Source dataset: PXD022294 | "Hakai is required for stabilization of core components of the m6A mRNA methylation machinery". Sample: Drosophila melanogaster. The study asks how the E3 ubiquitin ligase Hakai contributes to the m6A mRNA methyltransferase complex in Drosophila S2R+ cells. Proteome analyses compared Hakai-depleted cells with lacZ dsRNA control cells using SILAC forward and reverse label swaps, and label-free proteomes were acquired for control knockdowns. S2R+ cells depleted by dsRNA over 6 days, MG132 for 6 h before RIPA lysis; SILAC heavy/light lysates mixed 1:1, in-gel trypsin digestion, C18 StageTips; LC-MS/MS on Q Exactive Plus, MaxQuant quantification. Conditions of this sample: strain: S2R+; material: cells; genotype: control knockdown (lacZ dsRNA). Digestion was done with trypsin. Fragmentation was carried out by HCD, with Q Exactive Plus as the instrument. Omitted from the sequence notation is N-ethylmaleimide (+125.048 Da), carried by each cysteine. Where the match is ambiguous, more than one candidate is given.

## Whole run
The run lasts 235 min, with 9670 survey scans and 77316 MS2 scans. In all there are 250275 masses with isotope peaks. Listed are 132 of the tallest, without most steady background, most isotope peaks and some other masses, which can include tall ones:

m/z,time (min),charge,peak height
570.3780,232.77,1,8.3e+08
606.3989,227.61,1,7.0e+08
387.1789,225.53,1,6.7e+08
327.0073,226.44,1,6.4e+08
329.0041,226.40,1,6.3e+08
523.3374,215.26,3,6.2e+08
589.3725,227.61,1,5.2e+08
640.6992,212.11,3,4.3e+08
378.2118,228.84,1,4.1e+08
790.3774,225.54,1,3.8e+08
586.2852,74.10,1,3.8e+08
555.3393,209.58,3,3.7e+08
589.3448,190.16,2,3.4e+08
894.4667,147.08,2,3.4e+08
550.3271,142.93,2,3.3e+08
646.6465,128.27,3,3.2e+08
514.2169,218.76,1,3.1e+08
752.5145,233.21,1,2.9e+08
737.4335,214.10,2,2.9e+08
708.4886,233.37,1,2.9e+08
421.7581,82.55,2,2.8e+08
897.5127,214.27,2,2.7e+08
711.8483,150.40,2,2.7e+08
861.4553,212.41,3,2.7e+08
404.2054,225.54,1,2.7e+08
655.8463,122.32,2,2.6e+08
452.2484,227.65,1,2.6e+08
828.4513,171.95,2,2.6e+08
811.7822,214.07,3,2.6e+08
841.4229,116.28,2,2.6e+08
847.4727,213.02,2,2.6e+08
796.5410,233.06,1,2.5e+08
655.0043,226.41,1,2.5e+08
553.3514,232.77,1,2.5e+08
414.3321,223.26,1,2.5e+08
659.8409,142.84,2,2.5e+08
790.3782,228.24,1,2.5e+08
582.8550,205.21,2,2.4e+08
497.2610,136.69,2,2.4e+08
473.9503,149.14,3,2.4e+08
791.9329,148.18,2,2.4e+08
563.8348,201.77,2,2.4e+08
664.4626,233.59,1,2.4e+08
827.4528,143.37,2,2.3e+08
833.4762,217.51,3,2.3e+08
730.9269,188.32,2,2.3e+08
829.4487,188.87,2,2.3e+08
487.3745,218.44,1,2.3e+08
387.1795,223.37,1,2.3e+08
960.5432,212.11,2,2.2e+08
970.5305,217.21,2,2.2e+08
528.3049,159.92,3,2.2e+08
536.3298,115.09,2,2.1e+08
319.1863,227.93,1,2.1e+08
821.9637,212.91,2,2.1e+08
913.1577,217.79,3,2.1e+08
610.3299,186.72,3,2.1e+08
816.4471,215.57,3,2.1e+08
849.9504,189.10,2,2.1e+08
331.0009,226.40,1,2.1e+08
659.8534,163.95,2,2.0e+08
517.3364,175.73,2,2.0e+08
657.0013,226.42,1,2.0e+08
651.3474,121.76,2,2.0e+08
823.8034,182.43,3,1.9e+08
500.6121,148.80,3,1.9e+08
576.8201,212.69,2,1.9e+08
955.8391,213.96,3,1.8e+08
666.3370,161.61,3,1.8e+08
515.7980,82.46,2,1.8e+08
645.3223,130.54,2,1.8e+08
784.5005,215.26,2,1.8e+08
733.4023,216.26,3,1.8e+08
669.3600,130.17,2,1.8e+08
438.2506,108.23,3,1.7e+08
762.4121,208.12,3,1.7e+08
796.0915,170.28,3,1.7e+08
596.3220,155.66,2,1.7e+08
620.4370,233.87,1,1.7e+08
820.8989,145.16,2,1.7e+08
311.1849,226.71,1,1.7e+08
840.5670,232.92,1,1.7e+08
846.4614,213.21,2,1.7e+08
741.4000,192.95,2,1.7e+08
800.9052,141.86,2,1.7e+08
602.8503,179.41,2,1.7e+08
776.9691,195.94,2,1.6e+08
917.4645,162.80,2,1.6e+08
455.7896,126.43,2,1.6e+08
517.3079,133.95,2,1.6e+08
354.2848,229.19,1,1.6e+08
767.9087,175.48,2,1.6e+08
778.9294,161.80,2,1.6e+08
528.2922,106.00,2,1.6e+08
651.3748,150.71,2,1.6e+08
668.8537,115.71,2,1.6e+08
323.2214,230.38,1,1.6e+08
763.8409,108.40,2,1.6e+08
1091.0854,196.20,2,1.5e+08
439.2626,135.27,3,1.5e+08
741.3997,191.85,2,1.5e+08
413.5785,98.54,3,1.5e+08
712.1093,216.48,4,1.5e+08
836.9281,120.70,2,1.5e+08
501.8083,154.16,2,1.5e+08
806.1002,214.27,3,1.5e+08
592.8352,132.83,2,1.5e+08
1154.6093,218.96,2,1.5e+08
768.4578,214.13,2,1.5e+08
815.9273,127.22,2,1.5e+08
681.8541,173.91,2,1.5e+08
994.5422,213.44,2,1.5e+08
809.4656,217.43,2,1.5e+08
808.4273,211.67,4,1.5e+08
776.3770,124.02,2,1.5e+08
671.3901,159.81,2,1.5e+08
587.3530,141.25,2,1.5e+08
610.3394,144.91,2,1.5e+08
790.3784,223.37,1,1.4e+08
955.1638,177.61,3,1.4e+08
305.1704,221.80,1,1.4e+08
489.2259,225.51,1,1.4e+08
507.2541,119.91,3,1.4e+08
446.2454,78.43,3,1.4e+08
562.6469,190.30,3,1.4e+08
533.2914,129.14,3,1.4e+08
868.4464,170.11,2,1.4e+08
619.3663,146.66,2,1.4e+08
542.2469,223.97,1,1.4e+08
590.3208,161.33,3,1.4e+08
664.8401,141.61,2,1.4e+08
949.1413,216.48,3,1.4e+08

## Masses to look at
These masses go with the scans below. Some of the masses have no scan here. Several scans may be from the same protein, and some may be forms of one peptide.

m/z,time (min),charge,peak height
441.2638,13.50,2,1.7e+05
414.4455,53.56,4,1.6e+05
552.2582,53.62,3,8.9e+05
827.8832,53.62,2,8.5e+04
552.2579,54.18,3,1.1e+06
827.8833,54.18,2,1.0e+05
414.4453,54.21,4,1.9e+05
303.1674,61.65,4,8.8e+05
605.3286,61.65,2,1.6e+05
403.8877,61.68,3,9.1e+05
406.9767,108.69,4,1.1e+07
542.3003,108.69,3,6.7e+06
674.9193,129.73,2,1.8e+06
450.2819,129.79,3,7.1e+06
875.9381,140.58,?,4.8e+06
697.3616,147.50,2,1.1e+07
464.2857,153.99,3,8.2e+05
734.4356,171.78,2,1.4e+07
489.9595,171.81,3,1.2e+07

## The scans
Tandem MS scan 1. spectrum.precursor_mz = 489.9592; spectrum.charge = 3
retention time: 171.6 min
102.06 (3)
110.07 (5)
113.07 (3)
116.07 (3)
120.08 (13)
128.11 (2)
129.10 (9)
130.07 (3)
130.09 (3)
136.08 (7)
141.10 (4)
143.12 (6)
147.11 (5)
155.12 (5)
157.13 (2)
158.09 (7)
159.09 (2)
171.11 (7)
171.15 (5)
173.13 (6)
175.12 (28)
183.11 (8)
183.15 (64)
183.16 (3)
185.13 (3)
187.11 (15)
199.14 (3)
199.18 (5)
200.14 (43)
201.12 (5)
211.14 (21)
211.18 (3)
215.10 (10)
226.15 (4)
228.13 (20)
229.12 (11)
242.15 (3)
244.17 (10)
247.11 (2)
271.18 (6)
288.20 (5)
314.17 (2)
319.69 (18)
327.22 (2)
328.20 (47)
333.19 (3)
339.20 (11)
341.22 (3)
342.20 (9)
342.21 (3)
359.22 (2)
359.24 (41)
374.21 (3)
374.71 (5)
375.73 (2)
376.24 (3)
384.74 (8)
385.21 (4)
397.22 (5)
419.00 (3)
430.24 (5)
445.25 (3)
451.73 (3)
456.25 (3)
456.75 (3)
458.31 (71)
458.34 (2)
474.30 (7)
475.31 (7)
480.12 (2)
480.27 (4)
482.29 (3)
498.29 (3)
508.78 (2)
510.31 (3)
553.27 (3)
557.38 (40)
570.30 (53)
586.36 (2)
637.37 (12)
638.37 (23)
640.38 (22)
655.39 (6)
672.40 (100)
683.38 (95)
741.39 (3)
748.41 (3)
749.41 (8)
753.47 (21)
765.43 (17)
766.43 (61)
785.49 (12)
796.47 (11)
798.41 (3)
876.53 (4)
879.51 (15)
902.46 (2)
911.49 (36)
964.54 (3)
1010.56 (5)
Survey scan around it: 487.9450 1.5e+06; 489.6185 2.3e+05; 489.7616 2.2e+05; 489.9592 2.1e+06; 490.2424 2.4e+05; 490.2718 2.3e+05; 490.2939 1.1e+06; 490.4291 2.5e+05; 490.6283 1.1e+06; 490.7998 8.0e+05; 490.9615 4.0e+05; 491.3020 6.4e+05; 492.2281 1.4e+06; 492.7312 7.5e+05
What each peak is: 672.40 -> y6, 683.38 -> b6, 458.31 -> y4, 570.30 -> b5, 359.24 -> y3, 557.38 -> y5, 911.49 -> b8, 175.12 -> y1, 638.37 -> b12-H2O^2, 640.38 -> y11-H2O^2, 187.11 -> DV-CO internal, 785.49 -> y7, 229.12 -> DL internal, 796.47 -> b7, 215.10 -> DV internal, 342.20 -> b6^2, 158.09 -> y1-NH3, 171.11 -> b2, 655.39 -> a6, 143.12 -> a2, 271.18 -> y2-NH3, 201.12 -> DL-CO internal, 288.20 -> y2, 1010.56 -> b9, 171.15 -> VV-CO internal, 385.21 -> DVVA internal, 342.21 -> y3-NH3, 185.13 -> AL internal, 456.25 -> b8^2, 199.14 -> VV internal, 333.19 -> b6-H2O^2, 553.27 -> b5-NH3, 157.13 -> AL-CO internal, 327.22 -> b3, 314.17 -> DVV internal
Rank 1: GLRQDLIDVVALR
Assignment confidence: 99%
Source protein: AP-3 complex subunit beta (rb-RA, A0A0C5K8A6)

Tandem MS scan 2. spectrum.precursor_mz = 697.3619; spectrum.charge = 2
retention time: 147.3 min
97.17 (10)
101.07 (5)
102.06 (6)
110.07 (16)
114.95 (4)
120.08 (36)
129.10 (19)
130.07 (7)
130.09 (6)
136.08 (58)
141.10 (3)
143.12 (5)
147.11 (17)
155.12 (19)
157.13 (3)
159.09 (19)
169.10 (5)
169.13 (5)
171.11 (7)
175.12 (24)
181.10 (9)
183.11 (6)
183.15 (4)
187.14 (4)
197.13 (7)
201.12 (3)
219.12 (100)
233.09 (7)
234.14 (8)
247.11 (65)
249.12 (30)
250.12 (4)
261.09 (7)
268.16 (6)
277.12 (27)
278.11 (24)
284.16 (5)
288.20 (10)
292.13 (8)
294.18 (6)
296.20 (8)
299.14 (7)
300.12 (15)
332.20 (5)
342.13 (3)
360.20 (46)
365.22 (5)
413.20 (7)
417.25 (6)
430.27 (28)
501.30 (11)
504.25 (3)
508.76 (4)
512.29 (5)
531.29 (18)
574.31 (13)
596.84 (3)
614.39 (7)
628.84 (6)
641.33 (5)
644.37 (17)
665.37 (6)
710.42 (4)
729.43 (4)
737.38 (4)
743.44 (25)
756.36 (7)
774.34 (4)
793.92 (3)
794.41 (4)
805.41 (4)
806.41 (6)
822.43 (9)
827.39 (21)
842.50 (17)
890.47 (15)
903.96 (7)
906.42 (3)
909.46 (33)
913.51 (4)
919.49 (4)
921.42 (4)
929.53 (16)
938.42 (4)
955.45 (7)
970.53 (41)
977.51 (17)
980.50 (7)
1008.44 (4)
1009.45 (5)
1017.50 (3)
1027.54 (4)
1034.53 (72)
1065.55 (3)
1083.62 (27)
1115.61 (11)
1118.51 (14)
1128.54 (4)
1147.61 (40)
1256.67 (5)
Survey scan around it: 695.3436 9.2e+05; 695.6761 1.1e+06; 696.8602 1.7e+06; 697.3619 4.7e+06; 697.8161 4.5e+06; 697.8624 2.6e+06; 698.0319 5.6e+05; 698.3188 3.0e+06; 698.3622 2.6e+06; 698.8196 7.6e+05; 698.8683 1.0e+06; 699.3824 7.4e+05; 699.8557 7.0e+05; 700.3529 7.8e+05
What each peak is: 219.12 -> a2, 1034.53 -> y9, 247.11 -> b2, 360.20 -> b3, 970.53 -> y9-CH4SO, 1147.61 -> y10, 1083.62 -> y10-CH4SO, 743.44 -> y6, 175.12 -> y1, 531.29 -> y4, 977.51 -> y8, 644.37 -> y5, 890.47 -> y7, 574.31 -> y10^2, 288.20 -> y2, 296.20 -> b3-CH4SO, 183.11 -> b2-CH4SO, 102.06 -> immonium E, 665.37 -> precursor-CH4SO^2, 417.25 -> y3, 332.20 -> a3, 508.76 -> y9-H2O^2, 913.51 -> y8-CH4SO, 504.25 -> b5, 1017.50 -> y9-NH3
Rank 1: M[+15.9949]VIGSM[+15.9949]VLNELR
Assignment confidence: 99%
Source protein: AP-3 complex subunit beta (rb-RA, A0A0C5K8A6)
Looks chimeric with: FEYQADEFAFK/2 at m/z 697.82, with 147.11 -> y1, 277.12 -> b2, 294.18 -> y2, 365.22 -> y3, 512.29 -> y4, 641.33 -> y5, 756.36 -> y6, 827.39 -> y7, 955.45 -> y8, 1118.51 -> y9

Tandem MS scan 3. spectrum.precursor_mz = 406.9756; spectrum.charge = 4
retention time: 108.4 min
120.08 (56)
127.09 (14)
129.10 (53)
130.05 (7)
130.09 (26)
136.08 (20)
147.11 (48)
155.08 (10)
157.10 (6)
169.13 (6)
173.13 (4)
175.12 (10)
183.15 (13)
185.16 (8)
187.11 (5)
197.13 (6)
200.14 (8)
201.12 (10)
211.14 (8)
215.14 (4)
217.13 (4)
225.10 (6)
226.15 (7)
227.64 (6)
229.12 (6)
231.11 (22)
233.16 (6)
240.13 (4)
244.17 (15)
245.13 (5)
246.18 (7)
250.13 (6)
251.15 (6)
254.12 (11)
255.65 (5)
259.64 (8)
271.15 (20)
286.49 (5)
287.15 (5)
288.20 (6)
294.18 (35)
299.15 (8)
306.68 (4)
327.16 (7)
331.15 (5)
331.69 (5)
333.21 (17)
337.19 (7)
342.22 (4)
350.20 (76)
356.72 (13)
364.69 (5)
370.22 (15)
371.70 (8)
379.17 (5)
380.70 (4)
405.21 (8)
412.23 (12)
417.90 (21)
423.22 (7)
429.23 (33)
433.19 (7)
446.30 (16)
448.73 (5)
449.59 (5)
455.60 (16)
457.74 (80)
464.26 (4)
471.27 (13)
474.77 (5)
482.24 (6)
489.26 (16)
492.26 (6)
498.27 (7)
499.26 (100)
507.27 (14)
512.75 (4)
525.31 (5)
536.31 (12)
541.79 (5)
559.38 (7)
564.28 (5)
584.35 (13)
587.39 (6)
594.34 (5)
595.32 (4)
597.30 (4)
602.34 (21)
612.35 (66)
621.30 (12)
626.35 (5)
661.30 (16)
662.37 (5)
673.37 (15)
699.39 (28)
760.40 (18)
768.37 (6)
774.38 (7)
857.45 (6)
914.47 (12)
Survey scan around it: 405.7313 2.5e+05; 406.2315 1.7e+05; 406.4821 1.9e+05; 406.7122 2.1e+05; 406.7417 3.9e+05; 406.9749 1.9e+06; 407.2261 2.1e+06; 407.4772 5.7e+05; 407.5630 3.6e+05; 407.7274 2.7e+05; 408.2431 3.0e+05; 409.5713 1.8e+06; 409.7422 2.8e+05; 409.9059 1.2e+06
What each peak is: 499.26 -> b4, 457.74 -> y8^2, 612.35 -> b5, 120.08 -> immonium F, 129.10 -> y1-H2O, 147.11 -> y1, 294.18 -> y2, 429.23 -> y7^2, 130.09 -> y1-NH3, 271.15 -> b2, 760.40 -> y6, 673.37 -> y5, 370.22 -> b3, 507.27 -> y9^2, 127.09 -> GP-CO internal, 471.27 -> a4, 584.35 -> a5, 536.31 -> y4, 914.47 -> y8, 254.12 -> b2-NH3, 201.12 -> VE-CO internal, 155.08 -> GP internal, 405.21 -> y3-H2O, 371.70 -> y6-H2O^2, 337.19 -> y5^2, 498.27 -> y9-H2O^2, 423.22 -> y3, 250.13 -> b4^2, 482.24 -> b4-NH3, 857.45 -> y7, 225.10 -> SH internal, 229.12 -> VE internal, 251.15 -> HI internal, 157.10 -> VG internal, 594.34 -> b5-H2O, 564.28 -> PSHIE internal, 448.73 -> y8-H2O^2, 379.17 -> GPSH internal, 286.49 -> y7^3, 306.68 -> b5^2, 342.22 -> a3, 595.32 -> b5-NH3, 380.70 -> y6^2
Rank 1: NRVELVGPSHIEFK
Assignment confidence: 99%
Source protein: AP-3 complex subunit beta (rb-RA, A0A0C5K8A6)

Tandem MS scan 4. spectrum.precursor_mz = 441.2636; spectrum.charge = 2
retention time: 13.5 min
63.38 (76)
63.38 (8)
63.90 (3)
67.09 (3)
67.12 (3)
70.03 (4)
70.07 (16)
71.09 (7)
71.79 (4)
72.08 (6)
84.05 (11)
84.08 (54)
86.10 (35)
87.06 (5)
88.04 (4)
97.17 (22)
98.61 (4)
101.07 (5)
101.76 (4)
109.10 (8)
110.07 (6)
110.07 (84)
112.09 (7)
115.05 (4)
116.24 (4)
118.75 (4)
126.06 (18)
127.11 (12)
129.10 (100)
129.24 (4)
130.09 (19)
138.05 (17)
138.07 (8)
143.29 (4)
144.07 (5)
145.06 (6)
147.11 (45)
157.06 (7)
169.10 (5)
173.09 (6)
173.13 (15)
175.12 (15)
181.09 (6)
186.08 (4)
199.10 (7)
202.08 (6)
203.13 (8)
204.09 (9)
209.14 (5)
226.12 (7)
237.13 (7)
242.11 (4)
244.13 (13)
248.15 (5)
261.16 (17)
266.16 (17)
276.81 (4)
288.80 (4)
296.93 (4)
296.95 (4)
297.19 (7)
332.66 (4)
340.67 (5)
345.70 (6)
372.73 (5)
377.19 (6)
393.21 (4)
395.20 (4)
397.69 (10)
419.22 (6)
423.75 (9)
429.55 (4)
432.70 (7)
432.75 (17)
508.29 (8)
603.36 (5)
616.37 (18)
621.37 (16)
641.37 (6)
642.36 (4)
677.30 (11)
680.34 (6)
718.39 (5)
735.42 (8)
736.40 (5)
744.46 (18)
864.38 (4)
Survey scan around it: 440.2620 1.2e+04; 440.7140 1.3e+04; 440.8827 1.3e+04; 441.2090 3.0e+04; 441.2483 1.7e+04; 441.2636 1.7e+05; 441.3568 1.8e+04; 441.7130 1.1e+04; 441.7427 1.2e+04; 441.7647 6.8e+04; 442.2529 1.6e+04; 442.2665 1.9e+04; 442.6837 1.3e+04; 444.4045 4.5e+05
What each peak is: 129.10 -> y1-H2O, 110.07 -> immonium H, 84.08 -> immonium K-NH3, 147.11 -> y1, 86.10 -> immonium L/I, 130.09 -> y1-NH3, 616.37 -> y5, 744.46 -> y6, 266.16 -> b2, 261.16 -> y2, 432.75 -> precursor-NH3^2, 621.37 -> b5, 244.13 -> y2-NH3, 84.05 -> immonium E-H2O, 735.42 -> b6, 508.29 -> b4, 377.19 -> b3-H2O, 87.06 -> immonium N, 372.73 -> y6^2, 603.36 -> b5-H2O, 248.15 -> b2-H2O, 718.39 -> b6-NH3, 395.20 -> b3
Rank 1: HKELLNK
Assignment confidence: 99%
Source protein: AP-3 complex subunit beta (rb-RA, A0A0C5K8A6)

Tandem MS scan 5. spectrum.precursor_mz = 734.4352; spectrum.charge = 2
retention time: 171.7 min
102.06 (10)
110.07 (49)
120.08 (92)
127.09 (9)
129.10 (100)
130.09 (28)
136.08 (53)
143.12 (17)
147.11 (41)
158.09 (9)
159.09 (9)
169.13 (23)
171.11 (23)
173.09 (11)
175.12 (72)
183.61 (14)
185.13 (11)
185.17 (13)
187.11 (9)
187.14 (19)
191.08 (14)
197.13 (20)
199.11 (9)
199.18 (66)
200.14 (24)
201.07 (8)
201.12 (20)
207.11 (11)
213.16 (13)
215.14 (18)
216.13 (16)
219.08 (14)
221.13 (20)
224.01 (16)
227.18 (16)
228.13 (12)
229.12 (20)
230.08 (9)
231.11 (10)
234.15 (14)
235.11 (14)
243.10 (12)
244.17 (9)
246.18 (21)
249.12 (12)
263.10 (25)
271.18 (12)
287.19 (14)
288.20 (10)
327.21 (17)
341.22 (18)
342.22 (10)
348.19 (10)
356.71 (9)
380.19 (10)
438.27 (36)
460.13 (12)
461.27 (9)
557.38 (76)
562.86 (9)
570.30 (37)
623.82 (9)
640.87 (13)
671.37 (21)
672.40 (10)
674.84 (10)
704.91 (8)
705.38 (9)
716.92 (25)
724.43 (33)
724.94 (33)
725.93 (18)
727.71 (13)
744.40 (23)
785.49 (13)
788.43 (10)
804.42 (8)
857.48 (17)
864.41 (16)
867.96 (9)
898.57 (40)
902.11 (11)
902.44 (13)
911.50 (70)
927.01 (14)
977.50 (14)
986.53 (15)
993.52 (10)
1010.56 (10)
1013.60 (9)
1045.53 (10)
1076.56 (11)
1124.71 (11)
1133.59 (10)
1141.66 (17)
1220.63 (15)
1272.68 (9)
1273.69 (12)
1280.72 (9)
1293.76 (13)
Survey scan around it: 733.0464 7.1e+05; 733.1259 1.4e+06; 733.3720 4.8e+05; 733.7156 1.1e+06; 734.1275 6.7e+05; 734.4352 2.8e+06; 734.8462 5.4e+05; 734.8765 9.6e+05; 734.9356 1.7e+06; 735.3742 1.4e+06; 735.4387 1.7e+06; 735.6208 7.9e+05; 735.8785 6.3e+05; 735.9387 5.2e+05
The same neutral mass as scan 1, at another charge and at about the same time. Shared peaks include that scan's b5, b8, b9, y1, y2, y5, y6 and y7.
What each peak is: 557.38 -> y5, 175.12 -> y1, 911.50 -> b8, 898.57 -> y8, 570.30 -> b5, 171.11 -> b2, 725.93 -> precursor-NH3^2, 1141.66 -> y10, 143.12 -> a2, 327.21 -> b3, 785.49 -> y7, 640.87 -> y11-NH3^2, 1293.76 -> b12, 271.18 -> y2-NH3, 1010.56 -> b9, 288.20 -> y2, 342.22 -> y3-NH3, 672.40 -> y6, 1280.72 -> y11-NH3, 158.09 -> y1-NH3, 1013.60 -> y9
Rank 1: GLRQDLIDVVALR
Assignment confidence: 99%
Source protein: AP-3 complex subunit beta (rb-RA, A0A0C5K8A6)
Looks chimeric with: FTSFELNVNELR/2 at m/z 734.88, with 249.12 -> b2, 744.40 -> y6, 857.48 -> y7, 986.53 -> y8, 1133.59 -> y9, 1220.63 -> y10

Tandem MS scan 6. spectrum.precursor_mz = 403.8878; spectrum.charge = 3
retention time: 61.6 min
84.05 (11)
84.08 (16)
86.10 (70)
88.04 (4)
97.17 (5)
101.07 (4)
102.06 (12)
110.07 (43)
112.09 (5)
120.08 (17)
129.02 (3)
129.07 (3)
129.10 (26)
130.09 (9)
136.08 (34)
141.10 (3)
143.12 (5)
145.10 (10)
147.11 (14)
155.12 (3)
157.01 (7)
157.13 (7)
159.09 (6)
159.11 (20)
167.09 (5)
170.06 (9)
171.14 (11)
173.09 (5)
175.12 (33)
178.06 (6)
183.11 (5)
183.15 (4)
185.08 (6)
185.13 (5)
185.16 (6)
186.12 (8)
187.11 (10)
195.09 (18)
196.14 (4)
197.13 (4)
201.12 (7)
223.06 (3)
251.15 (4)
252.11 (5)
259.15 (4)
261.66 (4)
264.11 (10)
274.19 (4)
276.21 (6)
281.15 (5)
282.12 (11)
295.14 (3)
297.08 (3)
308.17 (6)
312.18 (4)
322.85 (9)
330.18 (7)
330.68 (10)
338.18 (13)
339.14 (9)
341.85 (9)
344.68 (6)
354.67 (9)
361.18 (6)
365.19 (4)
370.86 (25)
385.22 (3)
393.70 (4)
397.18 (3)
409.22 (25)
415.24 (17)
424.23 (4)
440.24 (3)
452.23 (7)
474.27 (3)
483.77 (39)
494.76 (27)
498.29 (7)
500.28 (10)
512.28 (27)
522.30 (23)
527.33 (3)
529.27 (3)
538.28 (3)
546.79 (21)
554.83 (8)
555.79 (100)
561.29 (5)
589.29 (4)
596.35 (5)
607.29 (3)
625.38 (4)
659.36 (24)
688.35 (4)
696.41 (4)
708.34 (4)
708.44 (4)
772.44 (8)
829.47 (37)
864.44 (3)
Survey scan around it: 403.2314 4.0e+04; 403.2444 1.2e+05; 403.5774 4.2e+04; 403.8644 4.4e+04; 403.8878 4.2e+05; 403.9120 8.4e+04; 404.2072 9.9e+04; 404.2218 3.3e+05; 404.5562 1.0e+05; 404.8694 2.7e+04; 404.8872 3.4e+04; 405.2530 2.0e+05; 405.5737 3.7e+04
What each peak is: 555.79 -> y10^2, 86.10 -> immonium L/I, 110.07 -> immonium H, 483.77 -> y8^2, 829.47 -> y7, 136.08 -> immonium Y, 175.12 -> y1, 512.28 -> y9^2, 409.22 -> y3, 370.86 -> y10^3, 659.36 -> y5, 522.30 -> y4, 546.79 -> y10-H2O^2, 159.11 -> a2, 195.09 -> GH internal, 415.24 -> y7^2, 338.18 -> y2, 282.12 -> SGH internal, 187.11 -> b2, 264.11 -> SGH-H2O internal, 339.14 -> SGHG internal, 341.85 -> y9^3, 322.85 -> y8^3, 772.44 -> y6, 157.13 -> LA-CO internal, 330.18 -> y5^2, 308.17 -> HGL internal, 344.68 -> b7^2, 185.13 -> LA internal, 252.11 -> GHG internal, 167.09 -> GH-CO internal, 112.09 -> immonium R-NH3, 261.66 -> y4^2, 365.19 -> GHGL internal, 688.35 -> b7, 251.15 -> LH internal
Rank 1: VSGHGLHLAYR
Assignment confidence: 99%
Source protein: AP-3 complex subunit beta (rb-RA, A0A0C5K8A6)

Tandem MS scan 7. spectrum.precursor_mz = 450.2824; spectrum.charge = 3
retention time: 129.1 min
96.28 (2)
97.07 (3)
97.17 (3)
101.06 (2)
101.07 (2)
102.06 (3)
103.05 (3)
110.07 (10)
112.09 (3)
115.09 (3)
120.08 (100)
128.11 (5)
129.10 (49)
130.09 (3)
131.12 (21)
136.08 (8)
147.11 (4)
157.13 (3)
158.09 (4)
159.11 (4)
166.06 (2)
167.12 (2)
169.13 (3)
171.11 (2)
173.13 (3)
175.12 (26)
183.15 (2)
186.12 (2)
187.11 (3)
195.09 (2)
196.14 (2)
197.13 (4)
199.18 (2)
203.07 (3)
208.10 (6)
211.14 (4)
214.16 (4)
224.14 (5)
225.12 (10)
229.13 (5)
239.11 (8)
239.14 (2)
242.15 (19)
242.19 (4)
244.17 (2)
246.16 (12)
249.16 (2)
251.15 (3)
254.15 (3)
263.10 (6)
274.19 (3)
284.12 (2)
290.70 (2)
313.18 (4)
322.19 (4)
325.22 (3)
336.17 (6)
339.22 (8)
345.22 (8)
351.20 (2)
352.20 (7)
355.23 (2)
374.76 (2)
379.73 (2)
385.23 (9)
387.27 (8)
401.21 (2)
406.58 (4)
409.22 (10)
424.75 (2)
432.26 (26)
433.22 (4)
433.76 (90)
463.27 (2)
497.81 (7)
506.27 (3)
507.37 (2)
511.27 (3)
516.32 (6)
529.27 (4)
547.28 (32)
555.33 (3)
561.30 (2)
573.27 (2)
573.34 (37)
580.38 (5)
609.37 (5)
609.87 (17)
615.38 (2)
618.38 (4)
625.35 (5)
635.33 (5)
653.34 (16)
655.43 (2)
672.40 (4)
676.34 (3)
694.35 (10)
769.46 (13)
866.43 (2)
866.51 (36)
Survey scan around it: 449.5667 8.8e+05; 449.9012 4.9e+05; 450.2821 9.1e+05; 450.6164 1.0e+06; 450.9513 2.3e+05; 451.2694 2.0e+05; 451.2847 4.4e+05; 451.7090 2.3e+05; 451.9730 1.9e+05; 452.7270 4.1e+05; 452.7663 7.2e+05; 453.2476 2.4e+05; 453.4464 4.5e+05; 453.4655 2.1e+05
What each peak is: 433.76 -> y8^2, 573.34 -> y5, 866.51 -> y8, 175.12 -> y1, 242.15 -> b2, 609.87 -> y11-NH3^2, 769.46 -> y7, 225.12 -> b2-NH3, 385.23 -> y7^2, 339.22 -> b6^2, 387.27 -> y3, 497.81 -> y9^2, 516.32 -> y4, 609.37 -> y11-H2O^2, 224.14 -> b2-H2O, 580.38 -> b5, 672.40 -> y6, 214.16 -> a2, 618.38 -> y11^2, 158.09 -> y1-NH3, 555.33 -> y5-H2O, 274.19 -> y2, 112.09 -> immonium R-NH3, 254.15 -> PVG internal, 102.06 -> immonium E, 101.07 -> immonium Q, 424.75 -> y8-H2O^2, 355.23 -> b3, 290.70 -> b5^2, 351.20 -> PPVG internal
Rank 1: LQLKPPVGELVR
Assignment confidence: 99%
Source protein: AP-3 complex subunit beta (rb-RA, A0A0C5K8A6)

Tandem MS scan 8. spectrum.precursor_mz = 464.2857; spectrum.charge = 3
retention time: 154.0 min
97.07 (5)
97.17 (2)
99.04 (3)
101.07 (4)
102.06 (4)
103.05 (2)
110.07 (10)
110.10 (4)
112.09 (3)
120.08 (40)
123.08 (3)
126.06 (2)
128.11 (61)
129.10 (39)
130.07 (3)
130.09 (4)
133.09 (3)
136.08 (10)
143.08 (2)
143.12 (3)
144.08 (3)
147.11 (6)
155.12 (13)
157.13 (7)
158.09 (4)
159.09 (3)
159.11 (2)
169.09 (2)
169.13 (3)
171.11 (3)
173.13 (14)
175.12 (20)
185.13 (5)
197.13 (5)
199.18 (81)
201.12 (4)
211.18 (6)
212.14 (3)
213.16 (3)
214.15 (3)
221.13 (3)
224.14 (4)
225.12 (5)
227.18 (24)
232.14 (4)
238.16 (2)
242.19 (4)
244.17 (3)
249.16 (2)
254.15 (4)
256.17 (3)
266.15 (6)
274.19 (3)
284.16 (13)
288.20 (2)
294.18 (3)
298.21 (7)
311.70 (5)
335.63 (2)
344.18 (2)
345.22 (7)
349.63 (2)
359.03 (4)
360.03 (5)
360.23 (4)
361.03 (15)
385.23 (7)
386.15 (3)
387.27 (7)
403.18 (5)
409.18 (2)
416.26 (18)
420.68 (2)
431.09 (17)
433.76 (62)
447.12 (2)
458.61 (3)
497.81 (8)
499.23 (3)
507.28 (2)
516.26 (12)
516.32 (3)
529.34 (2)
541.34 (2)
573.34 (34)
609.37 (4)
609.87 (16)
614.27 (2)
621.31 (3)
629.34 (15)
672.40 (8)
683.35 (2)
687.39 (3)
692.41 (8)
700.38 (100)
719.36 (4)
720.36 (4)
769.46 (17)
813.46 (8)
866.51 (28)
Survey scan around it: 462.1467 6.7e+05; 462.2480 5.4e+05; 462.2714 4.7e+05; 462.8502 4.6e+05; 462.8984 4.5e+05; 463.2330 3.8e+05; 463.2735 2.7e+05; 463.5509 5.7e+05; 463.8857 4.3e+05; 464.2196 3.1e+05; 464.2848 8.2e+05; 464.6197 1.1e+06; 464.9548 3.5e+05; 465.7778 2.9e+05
Compared with scan 7, this peptide measures about 42.01 Da heavier. The peaks in common include scan 7's y4, y5, y6, y7, y7^2, y8, y8^2 and y9^2. Moved by the same mass, divided by the ion's charge: that scan's b2 to 284.16, b5^2 to 311.70, b6^2 to 360.23.
What each peak is: 433.76 -> y8^2, 128.11 -> a1, 573.34 -> y5, 866.51 -> y8, 175.12 -> y1, 769.46 -> y7, 609.87 -> y11-NH3^2, 284.16 -> b2, 672.40 -> y6, 497.81 -> y9^2, 385.23 -> y7^2, 387.27 -> y3, 266.15 -> b2-H2O, 311.70 -> b5^2, 360.23 -> b6^2, 101.07 -> immonium Q, 609.37 -> y11-H2O^2, 102.06 -> immonium E, 158.09 -> y1-NH3, 254.15 -> PVG internal, 112.09 -> immonium R-NH3, 294.18 -> PPV internal, 256.17 -> a2, 274.19 -> y2, 458.61 -> precursor-NH3^3, 516.32 -> y4
Rank 1: [+42.0106]-LQLKPPVGELVR
Assignment confidence: 80%
Source protein: AP-3 complex subunit beta (rb-RA, A0A0C5K8A6), if the peptide is right

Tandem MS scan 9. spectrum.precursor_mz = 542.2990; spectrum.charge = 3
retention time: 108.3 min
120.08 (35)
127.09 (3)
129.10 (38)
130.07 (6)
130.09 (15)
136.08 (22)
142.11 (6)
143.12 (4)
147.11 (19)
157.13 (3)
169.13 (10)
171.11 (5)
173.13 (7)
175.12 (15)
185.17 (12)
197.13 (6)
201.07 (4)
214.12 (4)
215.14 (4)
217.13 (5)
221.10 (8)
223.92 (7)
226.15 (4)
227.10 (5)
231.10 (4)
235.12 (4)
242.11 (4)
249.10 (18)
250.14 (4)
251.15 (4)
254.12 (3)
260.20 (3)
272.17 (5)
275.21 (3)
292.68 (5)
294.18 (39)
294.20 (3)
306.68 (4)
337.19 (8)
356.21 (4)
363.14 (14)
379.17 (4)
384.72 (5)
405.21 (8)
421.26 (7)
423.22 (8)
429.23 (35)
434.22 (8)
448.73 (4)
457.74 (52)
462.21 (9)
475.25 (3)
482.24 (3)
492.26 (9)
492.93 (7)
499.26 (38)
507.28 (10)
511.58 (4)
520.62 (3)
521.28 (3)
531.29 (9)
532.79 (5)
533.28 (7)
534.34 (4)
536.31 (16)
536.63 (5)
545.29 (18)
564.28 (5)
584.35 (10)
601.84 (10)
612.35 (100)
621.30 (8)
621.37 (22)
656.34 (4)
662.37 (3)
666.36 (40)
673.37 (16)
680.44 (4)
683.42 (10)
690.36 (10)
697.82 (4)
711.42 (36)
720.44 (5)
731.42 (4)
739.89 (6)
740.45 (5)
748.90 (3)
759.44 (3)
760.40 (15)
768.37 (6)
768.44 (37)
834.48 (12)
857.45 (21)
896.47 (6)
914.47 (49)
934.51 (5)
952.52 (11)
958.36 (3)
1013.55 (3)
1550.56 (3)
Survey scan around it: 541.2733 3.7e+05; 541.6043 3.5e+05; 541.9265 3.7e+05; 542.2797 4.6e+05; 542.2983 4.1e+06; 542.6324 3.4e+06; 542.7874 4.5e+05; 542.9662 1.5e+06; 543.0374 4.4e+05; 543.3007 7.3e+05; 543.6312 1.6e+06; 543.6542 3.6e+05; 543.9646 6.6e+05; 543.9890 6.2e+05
The same neutral mass as scan 3, in a different charge state and at about the same time. Recurring here: that scan's y5, y5^2, y6, y7, y7^2, y8, y8^2 and y9^2.
What each peak is: 612.35 -> b5, 457.74 -> y8^2, 914.47 -> y8, 666.36 -> b12^2, 294.18 -> y2, 129.10 -> y1-H2O, 499.26 -> b4, 768.44 -> b7, 711.42 -> b6, 120.08 -> immonium F, 429.23 -> y7^2, 857.45 -> y7, 147.11 -> y1, 545.29 -> b10^2, 536.31 -> y4, 673.37 -> y5, 130.09 -> y1-NH3, 760.40 -> y6, 952.52 -> b9, 584.35 -> a5, 601.84 -> b11^2, 507.28 -> y9^2, 683.42 -> a6, 423.22 -> y3, 405.21 -> y3-H2O, 337.19 -> y5^2, 739.89 -> b13^2, 896.47 -> y8-H2O, 384.72 -> b7^2, 564.28 -> PSHIE internal, 934.51 -> b9-H2O, 740.45 -> a7, 242.11 -> GPS internal, 356.21 -> b6^2, 306.68 -> b5^2, 379.17 -> GPSH internal, 250.14 -> b4^2, 656.34 -> y5-NH3, 251.15 -> HI internal, 448.73 -> y8-H2O^2, 254.12 -> b2-NH3, 482.24 -> b4-NH3, 1013.55 -> y9
Rank 1: NRVELVGPSHIEFK
Assignment confidence: 99%
Source protein: AP-3 complex subunit beta (rb-RA, A0A0C5K8A6)

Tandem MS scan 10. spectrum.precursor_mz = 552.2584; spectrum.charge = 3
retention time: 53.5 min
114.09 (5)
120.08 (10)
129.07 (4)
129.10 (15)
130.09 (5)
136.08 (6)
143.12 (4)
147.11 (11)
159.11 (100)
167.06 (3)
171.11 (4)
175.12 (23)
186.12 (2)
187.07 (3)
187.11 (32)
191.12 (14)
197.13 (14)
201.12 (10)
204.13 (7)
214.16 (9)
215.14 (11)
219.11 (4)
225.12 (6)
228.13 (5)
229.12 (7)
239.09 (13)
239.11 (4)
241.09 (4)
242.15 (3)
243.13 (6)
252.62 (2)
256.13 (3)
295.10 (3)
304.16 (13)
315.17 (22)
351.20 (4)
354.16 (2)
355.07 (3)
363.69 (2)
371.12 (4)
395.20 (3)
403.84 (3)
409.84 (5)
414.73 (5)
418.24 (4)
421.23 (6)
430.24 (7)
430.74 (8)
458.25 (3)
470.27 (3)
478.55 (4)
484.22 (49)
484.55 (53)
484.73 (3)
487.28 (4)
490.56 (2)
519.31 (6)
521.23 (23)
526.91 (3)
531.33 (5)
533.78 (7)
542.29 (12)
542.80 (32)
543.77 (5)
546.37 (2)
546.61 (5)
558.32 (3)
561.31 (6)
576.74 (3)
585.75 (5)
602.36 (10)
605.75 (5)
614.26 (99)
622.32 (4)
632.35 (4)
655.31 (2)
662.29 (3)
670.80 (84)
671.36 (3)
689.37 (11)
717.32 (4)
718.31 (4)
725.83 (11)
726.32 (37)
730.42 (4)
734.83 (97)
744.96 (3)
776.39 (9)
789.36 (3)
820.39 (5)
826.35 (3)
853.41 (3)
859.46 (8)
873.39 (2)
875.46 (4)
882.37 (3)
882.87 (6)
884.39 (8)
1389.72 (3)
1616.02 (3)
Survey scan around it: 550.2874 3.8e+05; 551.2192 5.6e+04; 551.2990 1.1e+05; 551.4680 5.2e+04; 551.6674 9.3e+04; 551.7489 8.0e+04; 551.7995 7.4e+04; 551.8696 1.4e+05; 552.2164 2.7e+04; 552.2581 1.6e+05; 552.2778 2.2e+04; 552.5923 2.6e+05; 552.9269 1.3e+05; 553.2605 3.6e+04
What each peak is: 159.11 -> a2, 614.26 -> y9^2, 734.83 -> y11^2, 670.80 -> y10^2, 726.32 -> y11-NH3^2, 187.11 -> b2, 521.23 -> y7^2, 175.12 -> y1, 315.17 -> b3, 304.16 -> y2, 725.83 -> y11-H2O^2, 214.16 -> QI-CO internal, 605.75 -> y9-NH3^2, 228.13 -> VQ internal, 585.75 -> y8^2, 143.12 -> IG-CO internal, 171.11 -> IG internal, 187.07 -> GE internal, 242.15 -> QI internal, 576.74 -> y8-H2O^2, 662.29 -> y10-NH3^2, 363.69 -> y5^2
Rank 1: SVQIGESCHREER
Assignment confidence: 99%
Source protein: AP-3 complex subunit beta (rb-RA, A0A0C5K8A6)

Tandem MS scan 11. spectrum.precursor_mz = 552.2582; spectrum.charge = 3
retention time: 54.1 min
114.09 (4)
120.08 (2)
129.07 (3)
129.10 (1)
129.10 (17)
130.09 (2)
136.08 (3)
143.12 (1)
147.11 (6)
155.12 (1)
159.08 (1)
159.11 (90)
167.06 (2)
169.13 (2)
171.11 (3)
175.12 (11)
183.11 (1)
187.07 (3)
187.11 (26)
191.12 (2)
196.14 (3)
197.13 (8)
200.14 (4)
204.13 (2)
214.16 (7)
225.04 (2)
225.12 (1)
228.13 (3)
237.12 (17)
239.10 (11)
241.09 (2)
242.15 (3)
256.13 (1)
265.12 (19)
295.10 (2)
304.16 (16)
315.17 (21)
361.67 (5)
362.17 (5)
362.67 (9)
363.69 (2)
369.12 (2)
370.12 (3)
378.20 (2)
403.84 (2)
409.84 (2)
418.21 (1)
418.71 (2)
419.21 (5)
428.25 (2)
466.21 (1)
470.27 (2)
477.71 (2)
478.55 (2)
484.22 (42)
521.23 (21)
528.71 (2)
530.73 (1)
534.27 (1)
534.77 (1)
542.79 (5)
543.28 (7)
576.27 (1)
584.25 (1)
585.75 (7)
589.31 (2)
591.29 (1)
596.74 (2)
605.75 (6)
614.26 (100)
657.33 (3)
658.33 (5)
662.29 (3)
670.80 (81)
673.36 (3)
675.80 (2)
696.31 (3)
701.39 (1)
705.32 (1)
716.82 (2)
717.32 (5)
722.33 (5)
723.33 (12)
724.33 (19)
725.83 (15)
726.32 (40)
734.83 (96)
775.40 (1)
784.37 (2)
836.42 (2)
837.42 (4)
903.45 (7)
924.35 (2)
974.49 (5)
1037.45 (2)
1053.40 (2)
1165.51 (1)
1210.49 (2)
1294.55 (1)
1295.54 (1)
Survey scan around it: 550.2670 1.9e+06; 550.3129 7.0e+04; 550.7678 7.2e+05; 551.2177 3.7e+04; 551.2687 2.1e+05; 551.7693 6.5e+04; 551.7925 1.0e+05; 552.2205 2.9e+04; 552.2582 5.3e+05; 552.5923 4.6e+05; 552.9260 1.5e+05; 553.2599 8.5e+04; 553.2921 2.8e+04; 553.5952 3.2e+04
The same precursor as scan 10. Shared peaks include that scan's y1, y2, y5^2, y7^2, y8^2, y9^2, y10^2 and y11^2.
What each peak is: 614.26 -> y9^2, 734.83 -> y11^2, 159.11 -> a2, 670.80 -> y10^2, 726.32 -> y11-NH3^2, 187.11 -> b2, 315.17 -> b3, 521.23 -> y7^2, 304.16 -> y2, 725.83 -> y11-H2O^2, 175.12 -> y1, 214.16 -> QI-CO internal, 585.75 -> y8^2, 605.75 -> y9-NH3^2, 200.14 -> VQ-CO internal, 662.29 -> y10-NH3^2, 187.07 -> GE internal, 171.11 -> IG internal, 228.13 -> VQ internal, 242.15 -> QI internal, 428.25 -> b4, 363.69 -> y5^2, 477.71 -> y6^2, 784.37 -> y12^2, 1210.49 -> y9-NH3, 589.31 -> y4, 159.08 -> GE-CO internal, 143.12 -> IG-CO internal
Rank 1: SVQIGESCHREER
Assignment confidence: 99%
Source protein: AP-3 complex subunit beta (rb-RA, A0A0C5K8A6)

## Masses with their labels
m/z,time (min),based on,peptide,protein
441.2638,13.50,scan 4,HKELLNK,rb-RA
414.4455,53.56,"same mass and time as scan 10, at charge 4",SVQIGESCHREER,rb-RA
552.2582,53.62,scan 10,SVQIGESCHREER,rb-RA
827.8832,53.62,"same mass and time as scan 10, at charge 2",SVQIGESCHREER,rb-RA
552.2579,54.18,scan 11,SVQIGESCHREER,rb-RA
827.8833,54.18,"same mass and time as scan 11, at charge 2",SVQIGESCHREER,rb-RA
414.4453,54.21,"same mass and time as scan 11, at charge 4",SVQIGESCHREER,rb-RA
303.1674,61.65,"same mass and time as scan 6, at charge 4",VSGHGLHLAYR,rb-RA
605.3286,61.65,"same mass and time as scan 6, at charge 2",VSGHGLHLAYR,rb-RA
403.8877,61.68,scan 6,VSGHGLHLAYR,rb-RA
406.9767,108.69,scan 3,NRVELVGPSHIEFK,rb-RA
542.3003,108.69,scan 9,NRVELVGPSHIEFK,rb-RA
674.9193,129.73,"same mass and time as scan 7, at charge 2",LQLKPPVGELVR,rb-RA
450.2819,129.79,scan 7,LQLKPPVGELVR,rb-RA
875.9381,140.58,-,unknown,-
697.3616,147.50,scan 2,M[+15.9949]VIGSM[+15.9949]VLNELR,rb-RA
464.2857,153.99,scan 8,[+42.0106]-LQLKPPVGELVR (uncertain),"rb-RA, if the peptide is right"
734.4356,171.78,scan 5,GLRQDLIDVVALR,rb-RA
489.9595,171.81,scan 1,GLRQDLIDVVALR,rb-RA

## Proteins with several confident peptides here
- Scans 1, 2, 3, 4, 5, 6, 7, 9, 10 and 11: 7 peptides of AP-3 complex subunit beta (rb-RA, A0A0C5K8A6). These scans cover residues 935-966, 1052-1076, 1091-1103 and 1158-1169 of its 1178 residues. Scan 8 may belong here too.